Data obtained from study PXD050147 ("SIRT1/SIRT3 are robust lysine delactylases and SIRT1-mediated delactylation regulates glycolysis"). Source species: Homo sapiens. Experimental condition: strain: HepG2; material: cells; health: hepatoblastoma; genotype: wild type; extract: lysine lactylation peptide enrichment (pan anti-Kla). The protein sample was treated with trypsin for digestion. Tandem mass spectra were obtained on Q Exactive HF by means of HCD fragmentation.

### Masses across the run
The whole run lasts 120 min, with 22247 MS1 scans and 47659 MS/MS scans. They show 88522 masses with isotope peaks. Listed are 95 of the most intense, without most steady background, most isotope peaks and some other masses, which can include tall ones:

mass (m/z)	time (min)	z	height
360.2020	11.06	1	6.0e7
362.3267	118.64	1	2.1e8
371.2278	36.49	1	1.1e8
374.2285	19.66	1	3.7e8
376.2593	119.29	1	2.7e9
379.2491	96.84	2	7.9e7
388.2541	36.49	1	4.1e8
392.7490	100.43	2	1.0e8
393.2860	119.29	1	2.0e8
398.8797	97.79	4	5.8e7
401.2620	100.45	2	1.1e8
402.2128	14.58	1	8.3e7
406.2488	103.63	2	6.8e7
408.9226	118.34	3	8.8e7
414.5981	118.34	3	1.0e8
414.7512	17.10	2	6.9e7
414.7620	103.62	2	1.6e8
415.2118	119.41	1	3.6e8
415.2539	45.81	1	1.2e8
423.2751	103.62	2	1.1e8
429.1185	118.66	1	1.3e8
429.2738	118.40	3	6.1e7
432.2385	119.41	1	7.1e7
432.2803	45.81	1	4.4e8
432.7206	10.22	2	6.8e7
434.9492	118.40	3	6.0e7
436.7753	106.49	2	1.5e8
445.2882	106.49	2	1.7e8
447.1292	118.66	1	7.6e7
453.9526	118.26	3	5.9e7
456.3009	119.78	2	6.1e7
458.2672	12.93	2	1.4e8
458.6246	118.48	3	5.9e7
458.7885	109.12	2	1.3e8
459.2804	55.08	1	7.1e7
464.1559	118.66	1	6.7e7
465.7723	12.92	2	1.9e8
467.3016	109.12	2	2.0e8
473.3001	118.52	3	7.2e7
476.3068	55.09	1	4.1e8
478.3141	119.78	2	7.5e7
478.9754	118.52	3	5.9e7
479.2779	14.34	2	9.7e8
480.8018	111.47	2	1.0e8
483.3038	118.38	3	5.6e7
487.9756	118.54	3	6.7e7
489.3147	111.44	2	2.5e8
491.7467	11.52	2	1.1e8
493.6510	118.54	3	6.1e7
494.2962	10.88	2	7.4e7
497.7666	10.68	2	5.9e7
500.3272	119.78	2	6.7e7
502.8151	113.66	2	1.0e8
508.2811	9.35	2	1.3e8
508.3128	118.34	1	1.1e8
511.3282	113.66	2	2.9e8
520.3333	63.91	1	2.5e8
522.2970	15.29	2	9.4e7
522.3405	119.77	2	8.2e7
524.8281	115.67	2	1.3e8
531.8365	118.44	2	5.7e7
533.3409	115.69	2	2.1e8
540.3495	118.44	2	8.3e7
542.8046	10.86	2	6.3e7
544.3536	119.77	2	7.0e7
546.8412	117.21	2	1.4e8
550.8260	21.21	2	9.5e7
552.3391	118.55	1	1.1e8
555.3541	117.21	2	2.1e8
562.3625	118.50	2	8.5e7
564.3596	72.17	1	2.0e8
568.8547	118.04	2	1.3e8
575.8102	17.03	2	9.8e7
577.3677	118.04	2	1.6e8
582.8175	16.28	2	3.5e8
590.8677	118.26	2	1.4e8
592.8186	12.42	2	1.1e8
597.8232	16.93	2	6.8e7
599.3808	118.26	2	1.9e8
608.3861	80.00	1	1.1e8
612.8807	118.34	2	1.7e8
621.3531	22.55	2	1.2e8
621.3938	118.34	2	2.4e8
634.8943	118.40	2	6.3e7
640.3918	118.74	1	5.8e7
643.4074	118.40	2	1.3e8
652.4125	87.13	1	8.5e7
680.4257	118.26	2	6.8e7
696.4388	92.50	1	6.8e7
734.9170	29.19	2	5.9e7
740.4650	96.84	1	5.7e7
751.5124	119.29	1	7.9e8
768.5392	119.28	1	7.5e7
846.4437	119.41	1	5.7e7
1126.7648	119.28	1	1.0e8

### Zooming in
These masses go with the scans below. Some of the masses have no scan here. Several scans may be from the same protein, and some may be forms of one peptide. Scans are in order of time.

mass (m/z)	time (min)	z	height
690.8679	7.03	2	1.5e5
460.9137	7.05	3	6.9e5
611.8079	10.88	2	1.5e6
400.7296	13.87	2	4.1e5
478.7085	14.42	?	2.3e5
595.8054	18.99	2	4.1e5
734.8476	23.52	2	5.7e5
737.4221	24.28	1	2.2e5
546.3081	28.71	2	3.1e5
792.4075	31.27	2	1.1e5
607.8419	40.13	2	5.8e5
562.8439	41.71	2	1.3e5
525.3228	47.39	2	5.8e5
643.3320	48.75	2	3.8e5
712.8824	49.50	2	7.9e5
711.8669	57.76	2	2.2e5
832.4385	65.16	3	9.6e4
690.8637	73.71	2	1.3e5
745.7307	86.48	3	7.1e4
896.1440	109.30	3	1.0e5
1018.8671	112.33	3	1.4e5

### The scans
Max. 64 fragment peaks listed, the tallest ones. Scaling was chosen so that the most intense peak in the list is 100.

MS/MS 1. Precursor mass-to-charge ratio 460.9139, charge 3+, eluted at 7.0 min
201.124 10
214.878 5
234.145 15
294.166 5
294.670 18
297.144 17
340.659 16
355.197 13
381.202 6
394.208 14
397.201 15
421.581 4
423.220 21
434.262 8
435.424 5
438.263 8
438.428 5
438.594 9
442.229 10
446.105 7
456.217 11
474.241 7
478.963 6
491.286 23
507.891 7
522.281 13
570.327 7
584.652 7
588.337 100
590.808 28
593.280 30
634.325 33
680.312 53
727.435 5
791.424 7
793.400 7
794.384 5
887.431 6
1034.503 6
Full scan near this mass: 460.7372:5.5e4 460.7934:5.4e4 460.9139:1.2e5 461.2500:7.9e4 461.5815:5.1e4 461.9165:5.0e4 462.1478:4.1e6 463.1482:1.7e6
Peptide: LSHRPSDPGK(lac)SK
Confidence: 0.90
From: Chromodomain Y-like protein 2 (CDYL2, Q8N8U2)
Fragment assignments: 588.337 -> y5; 634.325 -> y11 2+; 590.808 -> y10 2+; 491.286 -> y4; 423.220 -> y11 3+; 294.670 -> y5 2+; 397.201 -> b7 2+; 234.145 -> y2; 394.208 -> y10 3+; 355.197 -> internal-PGK(lac); 522.281 -> y9 2+; 442.229 -> internal-PGK(lac)S; 201.124 -> b2; 434.262 -> y3; 793.400 -> b7; 570.327 -> y5-H2O; 474.241 -> b9 2+; 381.202 -> internal-SHR; 294.166 -> internal-HR

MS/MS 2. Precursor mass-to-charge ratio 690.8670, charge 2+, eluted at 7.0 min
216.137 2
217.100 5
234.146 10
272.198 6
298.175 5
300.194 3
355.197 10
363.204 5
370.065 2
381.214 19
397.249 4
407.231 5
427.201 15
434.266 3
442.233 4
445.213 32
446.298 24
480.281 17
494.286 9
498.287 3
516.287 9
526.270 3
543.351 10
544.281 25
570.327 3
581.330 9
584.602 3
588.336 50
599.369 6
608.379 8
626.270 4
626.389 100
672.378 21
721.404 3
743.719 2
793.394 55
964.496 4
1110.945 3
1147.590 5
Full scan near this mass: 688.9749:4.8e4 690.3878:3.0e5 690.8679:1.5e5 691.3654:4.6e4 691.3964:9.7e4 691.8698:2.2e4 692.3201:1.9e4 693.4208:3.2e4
Peptide: LSHRPSDPGK(lac)SK
Confidence: 0.40
From: Chromodomain Y-like protein 2 (CDYL2, Q8N8U2), if the peptide is right
Fragment assignments: 793.394 -> b7; 588.336 -> y5; 355.197 -> internal-PGK(lac); 234.146 -> y2; 494.286 -> b4; 1147.590 -> b10; 442.233 -> internal-PGK(lac)S; 570.327 -> y5-H2O; 434.266 -> y3; 216.137 -> y2-H2O

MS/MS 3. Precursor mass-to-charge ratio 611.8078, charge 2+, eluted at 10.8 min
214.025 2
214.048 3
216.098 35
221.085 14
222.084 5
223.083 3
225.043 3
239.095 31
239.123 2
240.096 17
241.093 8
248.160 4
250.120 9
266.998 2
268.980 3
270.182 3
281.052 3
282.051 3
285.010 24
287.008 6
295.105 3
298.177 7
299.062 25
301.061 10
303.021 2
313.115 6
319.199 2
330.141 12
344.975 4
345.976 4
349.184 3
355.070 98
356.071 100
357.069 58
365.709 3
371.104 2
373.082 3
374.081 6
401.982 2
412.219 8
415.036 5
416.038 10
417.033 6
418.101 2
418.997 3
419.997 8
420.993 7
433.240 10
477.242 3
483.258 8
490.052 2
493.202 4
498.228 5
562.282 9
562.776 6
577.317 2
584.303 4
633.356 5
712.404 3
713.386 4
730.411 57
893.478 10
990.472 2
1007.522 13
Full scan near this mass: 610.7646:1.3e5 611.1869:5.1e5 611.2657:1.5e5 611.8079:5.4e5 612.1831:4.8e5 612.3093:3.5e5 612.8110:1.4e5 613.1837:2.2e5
Peptide: SQNYPK(lac)NATK
Confidence: 0.90
From: SWI/SNF-related matrix-associated actin-dependent regulator of chromatin subfamily A containing DEAD/H box 1 (SMARCAD1, Q9H4L7)
Fragment assignments: 730.411 -> y6; 216.098 -> b2; 1007.522 -> y8; 330.141 -> b3; 433.240 -> y4; 893.478 -> y7; 412.219 -> internal-PK(lac)N; 483.258 -> internal-PK(lac)NA; 313.115 -> b3-NH3; 633.356 -> y5; 713.386 -> y6-NH3; 248.160 -> y2; 584.303 -> internal-PK(lac)NAT; 493.202 -> b4; 365.709 -> y6 2+; 712.404 -> y6-H2O; 319.199 -> y3

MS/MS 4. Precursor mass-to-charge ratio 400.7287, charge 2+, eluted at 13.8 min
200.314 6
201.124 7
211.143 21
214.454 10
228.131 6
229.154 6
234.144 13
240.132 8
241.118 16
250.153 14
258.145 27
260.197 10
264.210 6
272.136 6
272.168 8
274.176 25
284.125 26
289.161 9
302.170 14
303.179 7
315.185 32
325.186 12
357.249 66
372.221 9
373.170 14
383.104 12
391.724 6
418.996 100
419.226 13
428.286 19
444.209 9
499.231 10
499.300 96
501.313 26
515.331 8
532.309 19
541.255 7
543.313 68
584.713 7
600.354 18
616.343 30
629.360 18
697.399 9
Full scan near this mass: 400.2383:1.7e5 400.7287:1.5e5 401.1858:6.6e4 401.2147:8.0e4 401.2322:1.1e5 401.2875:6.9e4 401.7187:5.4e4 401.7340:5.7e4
Peptide: GK(lac)DAPIK
Confidence: 0.90
From: Aprataxin (APTX, Q7Z2E3)
Fragment assignments: 543.313 -> y5; 357.249 -> y3; 258.145 -> b2; 284.125 -> internal-DAP; 428.286 -> y4; 241.118 -> b2-NH3; 373.170 -> b3; 260.197 -> y2; 372.221 -> y6 2+; 444.209 -> b4; 240.132 -> b2-H2O; 541.255 -> b5; 391.724 -> precursor-H2O 2+

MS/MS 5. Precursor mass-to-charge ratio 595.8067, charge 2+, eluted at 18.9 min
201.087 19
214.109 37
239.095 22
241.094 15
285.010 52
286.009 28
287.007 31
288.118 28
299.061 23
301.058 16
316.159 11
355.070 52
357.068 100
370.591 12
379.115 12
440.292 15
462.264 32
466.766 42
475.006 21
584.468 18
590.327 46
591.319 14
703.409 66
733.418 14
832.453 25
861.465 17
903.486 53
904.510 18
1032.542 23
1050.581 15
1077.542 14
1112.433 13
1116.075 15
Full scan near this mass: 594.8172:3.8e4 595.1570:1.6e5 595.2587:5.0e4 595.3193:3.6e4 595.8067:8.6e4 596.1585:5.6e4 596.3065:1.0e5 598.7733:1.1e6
Peptide: SAEAELQSK(lac)R
Confidence: 0.75
From: Plectin (PLEC, Q15149), if the peptide is right
Fragment assignments: 703.409 -> y5; 903.486 -> y7; 590.327 -> y4; 462.264 -> y3; 288.118 -> b3; 832.453 -> y6; 1032.542 -> y8

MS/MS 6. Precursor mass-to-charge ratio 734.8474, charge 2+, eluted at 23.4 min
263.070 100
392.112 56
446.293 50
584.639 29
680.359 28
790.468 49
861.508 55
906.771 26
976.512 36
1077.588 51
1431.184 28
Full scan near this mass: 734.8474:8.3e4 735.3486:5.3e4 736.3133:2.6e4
Peptide: M(ox)DETDASSAVK(lac)VK
Confidence: 0.85
From: TAR DNA-binding protein 43 (TARDBP, Q13148)
Fragment assignments: 263.070 -> b2; 392.112 -> b3; 861.508 -> y8; 1077.588 -> y10; 446.293 -> y3; 790.468 -> y7; 976.512 -> y9

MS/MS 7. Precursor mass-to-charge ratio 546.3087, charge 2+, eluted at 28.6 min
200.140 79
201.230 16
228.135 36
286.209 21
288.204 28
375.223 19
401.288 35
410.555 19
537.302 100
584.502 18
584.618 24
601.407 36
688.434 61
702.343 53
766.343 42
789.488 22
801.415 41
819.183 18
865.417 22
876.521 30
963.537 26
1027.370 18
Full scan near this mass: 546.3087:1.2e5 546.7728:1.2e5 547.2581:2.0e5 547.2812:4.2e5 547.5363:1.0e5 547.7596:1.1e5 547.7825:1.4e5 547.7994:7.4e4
Peptide: QSSTSK(lac)LLR
Confidence: 0.90
From: Chromodomain Y-like protein 2 (CDYL2, Q8N8U2)
Fragment assignments: 537.302 -> precursor-H2O 2+; 688.434 -> y5; 601.407 -> y4; 401.288 -> y3; 876.521 -> y7; 288.204 -> y2; 963.537 -> y8; 789.488 -> y6

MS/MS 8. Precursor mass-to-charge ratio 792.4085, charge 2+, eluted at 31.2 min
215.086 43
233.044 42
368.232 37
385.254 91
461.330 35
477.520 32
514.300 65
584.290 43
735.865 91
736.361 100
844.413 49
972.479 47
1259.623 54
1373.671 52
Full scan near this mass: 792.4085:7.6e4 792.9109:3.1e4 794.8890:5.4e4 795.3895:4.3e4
Peptide: LPNSK(lac)QSQDEPLR
Confidence: 0.90
From: TAR DNA-binding protein 43 (TARDBP, Q13148)
Fragment assignments: 736.361 -> y12 2+ 13C; 735.865 -> y12 2+; 385.254 -> y3; 514.300 -> y4; 1259.623 -> y10; 1373.671 -> y11; 844.413 -> y7; 972.479 -> y8; 368.232 -> y3-NH3

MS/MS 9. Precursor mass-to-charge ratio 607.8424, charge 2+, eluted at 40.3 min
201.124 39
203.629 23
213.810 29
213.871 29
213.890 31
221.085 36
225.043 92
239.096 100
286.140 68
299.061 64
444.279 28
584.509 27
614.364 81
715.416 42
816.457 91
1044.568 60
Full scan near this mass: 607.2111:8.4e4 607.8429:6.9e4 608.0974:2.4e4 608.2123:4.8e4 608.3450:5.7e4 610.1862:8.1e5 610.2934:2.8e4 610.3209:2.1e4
Peptide: AVDITTPK(lac)AAR
Confidence: 0.90
From: PC4 and SFRS1-interacting protein (PSIP1, O75475)
Fragment assignments: 816.457 -> y7; 614.364 -> y5; 286.140 -> b3; 1044.568 -> y9; 715.416 -> y6

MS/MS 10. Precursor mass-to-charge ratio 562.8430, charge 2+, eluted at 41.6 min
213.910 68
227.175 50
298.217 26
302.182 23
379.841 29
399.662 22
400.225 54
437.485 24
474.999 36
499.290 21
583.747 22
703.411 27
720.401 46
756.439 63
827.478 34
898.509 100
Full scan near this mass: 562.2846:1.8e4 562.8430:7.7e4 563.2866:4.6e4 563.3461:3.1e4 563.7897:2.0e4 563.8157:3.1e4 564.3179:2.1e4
Peptide: LLAAGK(lac)VPQR
Confidence: 0.90
From: Plectin (PLEC, Q15149)
Fragment assignments: 898.509 -> y8; 756.439 -> y6; 400.225 -> y3; 227.175 -> b2; 827.478 -> y7; 298.217 -> b3; 499.290 -> y4

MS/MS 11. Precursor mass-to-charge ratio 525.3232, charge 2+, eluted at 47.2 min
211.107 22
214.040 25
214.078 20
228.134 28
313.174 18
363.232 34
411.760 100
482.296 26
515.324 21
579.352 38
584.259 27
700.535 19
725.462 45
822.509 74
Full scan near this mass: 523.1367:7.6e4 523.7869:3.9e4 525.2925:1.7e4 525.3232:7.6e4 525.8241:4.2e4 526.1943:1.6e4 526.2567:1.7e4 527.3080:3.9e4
Peptide: INPPLAK(lac)PK
Confidence: 0.35
Competing matches: INPPLAKPK(lac) [0.05]
From: Chromodomain Y-like protein 2 (CDYL2, Q8N8U2), if the peptide is right
Fragment assignments, taking the likeliest candidate: 411.760 -> y7 2+; 822.509 -> y7; 725.462 -> y6; 579.352 -> internal-PPLAK(lac); 363.232 -> y6 2+; 228.134 -> b2; 482.296 -> internal-PLAK(lac); 211.107 -> b2-NH3; 515.324 -> y4

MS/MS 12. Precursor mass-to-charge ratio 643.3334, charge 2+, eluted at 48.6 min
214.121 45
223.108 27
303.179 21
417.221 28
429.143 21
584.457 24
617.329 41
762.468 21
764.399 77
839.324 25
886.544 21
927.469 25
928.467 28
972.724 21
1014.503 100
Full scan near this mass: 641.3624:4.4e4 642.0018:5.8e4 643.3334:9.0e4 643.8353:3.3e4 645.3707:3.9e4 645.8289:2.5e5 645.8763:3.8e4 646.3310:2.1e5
Peptide: ASISYFK(lac)NQR
Confidence: 0.90
From: SWI/SNF-related matrix-associated actin-dependent regulator of chromatin subfamily A containing DEAD/H box 1 (SMARCAD1, Q9H4L7)
Fragment assignments: 1014.503 -> y7; 764.399 -> y5; 617.329 -> y4; 417.221 -> y3; 928.467 -> y6 13C; 927.469 -> y6; 303.179 -> y2

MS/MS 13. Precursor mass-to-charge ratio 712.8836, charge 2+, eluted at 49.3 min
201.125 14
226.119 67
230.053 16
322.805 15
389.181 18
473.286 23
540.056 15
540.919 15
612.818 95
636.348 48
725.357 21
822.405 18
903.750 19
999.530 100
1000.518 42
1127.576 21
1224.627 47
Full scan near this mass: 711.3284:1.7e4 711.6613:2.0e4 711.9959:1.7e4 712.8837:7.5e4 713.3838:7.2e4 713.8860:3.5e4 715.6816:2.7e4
Peptide: TVPQYK(lac)YAAGVR
Confidence: 0.40
From: Polyadenylate-binding protein 1 (PABPC1, P11940), if the peptide is right
Fragment assignments: 999.530 -> y8; 612.818 -> y10 2+; 226.119 -> internal-PQ; 636.348 -> y6; 1224.627 -> y10; 473.286 -> y5; 1127.576 -> y9; 389.181 -> internal-PQY; 201.125 -> b2

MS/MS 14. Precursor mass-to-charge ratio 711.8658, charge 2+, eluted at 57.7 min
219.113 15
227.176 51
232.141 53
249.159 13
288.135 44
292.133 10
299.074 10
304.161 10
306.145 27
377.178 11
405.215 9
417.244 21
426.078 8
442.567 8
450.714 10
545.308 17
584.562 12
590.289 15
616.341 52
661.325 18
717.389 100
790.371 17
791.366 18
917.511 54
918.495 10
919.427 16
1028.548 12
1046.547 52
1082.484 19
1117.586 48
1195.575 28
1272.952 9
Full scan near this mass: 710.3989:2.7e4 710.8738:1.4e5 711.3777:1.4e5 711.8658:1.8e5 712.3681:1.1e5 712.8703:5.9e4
Peptide: ASFAEK(lac)TAQLER
Confidence: 0.90
From: Plectin (PLEC, Q15149)
Fragment assignments: 717.389 -> y6; 917.511 -> y7; 616.341 -> y5; 1046.547 -> y8; 1117.586 -> y9; 288.135 -> b3-H2O; 306.145 -> b3; 417.244 -> y3; 545.308 -> y4; 219.113 -> internal-FA; 377.178 -> b4; 304.161 -> y2

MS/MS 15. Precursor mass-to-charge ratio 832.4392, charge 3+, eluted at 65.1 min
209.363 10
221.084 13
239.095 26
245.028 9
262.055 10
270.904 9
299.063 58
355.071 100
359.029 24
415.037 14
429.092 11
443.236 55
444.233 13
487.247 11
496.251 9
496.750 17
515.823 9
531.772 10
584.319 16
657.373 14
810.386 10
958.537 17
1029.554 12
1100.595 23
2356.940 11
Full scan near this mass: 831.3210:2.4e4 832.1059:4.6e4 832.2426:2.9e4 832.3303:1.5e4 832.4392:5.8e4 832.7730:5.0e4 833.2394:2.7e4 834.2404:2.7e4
Peptide: AALAHSEEVTASQVAATK(lac)TLPNGR as its M+1 isotope
Confidence: 0.40
From: Plectin (PLEC, Q15149), if the peptide is right
Fragment assignments: 443.236 -> y4; 1100.595 -> y10; 496.750 -> b10-H2O 2+ 13C; 958.537 -> y8; 657.373 -> y6; 1029.554 -> y9; 531.772 -> b11-H2O 2+; 496.251 -> b10-H2O 2+

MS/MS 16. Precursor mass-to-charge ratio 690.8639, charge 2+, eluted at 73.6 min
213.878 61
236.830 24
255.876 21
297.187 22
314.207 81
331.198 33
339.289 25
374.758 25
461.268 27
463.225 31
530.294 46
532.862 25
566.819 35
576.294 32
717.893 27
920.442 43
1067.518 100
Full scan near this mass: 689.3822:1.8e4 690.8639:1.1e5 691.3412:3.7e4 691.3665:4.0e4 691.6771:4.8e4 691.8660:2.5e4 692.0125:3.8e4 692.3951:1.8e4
Peptide: LK(lac)FDFQAQSPK
Confidence: 0.90
From: Vinexin (SORBS3, O60504)
Fragment assignments: 1067.518 -> y9; 314.207 -> b2; 530.294 -> y5; 920.442 -> y8; 331.198 -> y3; 576.294 -> b4; 461.268 -> b3; 297.187 -> b2-NH3

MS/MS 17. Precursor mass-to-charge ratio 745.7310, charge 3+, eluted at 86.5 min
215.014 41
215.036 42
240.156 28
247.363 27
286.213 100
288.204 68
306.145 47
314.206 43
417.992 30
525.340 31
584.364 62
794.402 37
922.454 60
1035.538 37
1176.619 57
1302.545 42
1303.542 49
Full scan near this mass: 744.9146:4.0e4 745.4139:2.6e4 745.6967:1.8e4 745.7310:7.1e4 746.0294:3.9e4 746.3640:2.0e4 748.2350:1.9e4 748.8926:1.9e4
Peptide: K(lac)PKVQSGSESVIQEYVDLR as its M+1 isotope
Confidence: 0.25
Competing matches: KPK(lac)VQSGSESVIQEYVDLR as its M+1 isotope [0.15]
From: Plectin (PLEC, Q15149), if the peptide is right
Fragment assignments, taking the likeliest candidate: 288.204 -> y2; 922.454 -> y7; 794.402 -> y6; 1035.538 -> y8; 525.340 -> b4

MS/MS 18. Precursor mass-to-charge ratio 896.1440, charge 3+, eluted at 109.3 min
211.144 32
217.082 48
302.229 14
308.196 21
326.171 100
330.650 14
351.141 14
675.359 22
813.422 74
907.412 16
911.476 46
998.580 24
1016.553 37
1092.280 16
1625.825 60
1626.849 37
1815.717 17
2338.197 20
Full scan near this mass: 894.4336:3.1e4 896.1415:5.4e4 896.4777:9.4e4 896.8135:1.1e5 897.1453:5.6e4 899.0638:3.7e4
Peptide: SELPLDPLPVPTEEGNPLLK(lac)HYR
Confidence: 0.35
From: Neutral amino acid transporter B(0) (SLC1A5, Q15758), if the peptide is right
Fragment assignments: 326.171 -> internal-PLD; 813.422 -> y13 2+; 1625.825 -> y13; 217.082 -> b2; 911.476 -> y15 2+; 1016.553 -> y17 2+; 211.144 -> internal-LP; 998.580 -> y7; 675.359 -> y4; 308.196 -> internal-PLP

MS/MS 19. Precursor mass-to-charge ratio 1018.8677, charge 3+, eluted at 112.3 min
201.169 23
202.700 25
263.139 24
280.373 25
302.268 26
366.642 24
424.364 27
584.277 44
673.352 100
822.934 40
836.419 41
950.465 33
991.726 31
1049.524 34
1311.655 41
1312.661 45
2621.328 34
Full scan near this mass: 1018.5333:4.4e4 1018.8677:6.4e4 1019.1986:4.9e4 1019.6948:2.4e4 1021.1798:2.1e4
Peptide: LVEGILHAPDAGWGNLVYVVNYPK(lac)DNK as its M+1 isotope
Confidence: 0.30
Competing matches: LVEGILHAPDAGWGNLVYVVNYPKDNK(lac) as its M+1 isotope [0.10]
From: TAR DNA-binding protein 43 (TARDBP, Q13148), if the peptide is right
Fragment assignments, taking the likeliest candidate: 673.352 -> y5; 1312.661 -> y10 13C; 1311.655 -> y10; 836.419 -> y6; 1049.524 -> y8; 950.465 -> y7; 263.139 -> internal-VY

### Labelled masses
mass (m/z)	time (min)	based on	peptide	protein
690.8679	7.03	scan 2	LSHRPSDPGK(lac)SK (only a guess)	CDYL2, if the peptide is right
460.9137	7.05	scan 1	LSHRPSDPGK(lac)SK	CDYL2
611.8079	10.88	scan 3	SQNYPK(lac)NATK	SMARCAD1
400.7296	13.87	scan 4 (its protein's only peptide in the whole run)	GK(lac)DAPIK	APTX (rests on one peptide)
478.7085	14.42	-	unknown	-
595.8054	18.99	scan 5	SAEAELQSK(lac)R (uncertain)	PLEC, if the peptide is right
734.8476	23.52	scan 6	M(ox)DETDASSAVK(lac)VK	TARDBP
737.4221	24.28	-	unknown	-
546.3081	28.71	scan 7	QSSTSK(lac)LLR	CDYL2
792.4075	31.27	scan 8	LPNSK(lac)QSQDEPLR	TARDBP
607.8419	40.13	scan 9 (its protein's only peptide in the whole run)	AVDITTPK(lac)AAR	PSIP1 (rests on one peptide)
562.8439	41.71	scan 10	LLAAGK(lac)VPQR	PLEC
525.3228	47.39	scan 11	INPPLAK(lac)PK (only a guess)	CDYL2, if the peptide is right
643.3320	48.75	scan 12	ASISYFK(lac)NQR	SMARCAD1
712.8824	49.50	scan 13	TVPQYK(lac)YAAGVR (only a guess)	PABPC1, if the peptide is right
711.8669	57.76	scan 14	ASFAEK(lac)TAQLER	PLEC
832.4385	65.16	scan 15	AALAHSEEVTASQVAATK(lac)TLPNGR as its M+1 isotope (only a guess)	PLEC, if the peptide is right
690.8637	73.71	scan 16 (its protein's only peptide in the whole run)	LK(lac)FDFQAQSPK	SORBS3 (rests on one peptide)
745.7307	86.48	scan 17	K(lac)PKVQSGSESVIQEYVDLR as its M+1 isotope (only a guess)	PLEC, if the peptide is right
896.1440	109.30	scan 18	SELPLDPLPVPTEEGNPLLK(lac)HYR (only a guess)	SLC1A5, if the peptide is right
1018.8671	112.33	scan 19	LVEGILHAPDAGWGNLVYVVNYPK(lac)DNK as its M+1 isotope (only a guess)	TARDBP, if the peptide is right

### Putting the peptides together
- Scans 1 and 7: 2 peptides of Chromodomain Y-like protein 2 (CDYL2, Q8N8U2). These scans cover residues 71-79 and 89-100 of its 506 residues. Scans 2 and 11 may belong here too.
- Scans 3 and 12: 2 peptides of SWI/SNF-related matrix-associated actin-dependent regulator of chromatin subfamily A containing DEAD/H box 1 (SMARCAD1, Q9H4L7). These scans cover residues 78-87 and 316-325 of its 1026 residues.
- Scans 6 and 8: 2 peptides of TAR DNA-binding protein 43 (TARDBP, Q13148). These scans cover residues 85-97 and 177-189 of its 414 residues. Scan 19 may belong here too.
- Scans 10 and 14: 2 peptides of Plectin (PLEC, Q15149). These scans cover residues 562-571 and 1720-1731 of its 4684 residues. Scans 5, 15 and 17 may belong here too.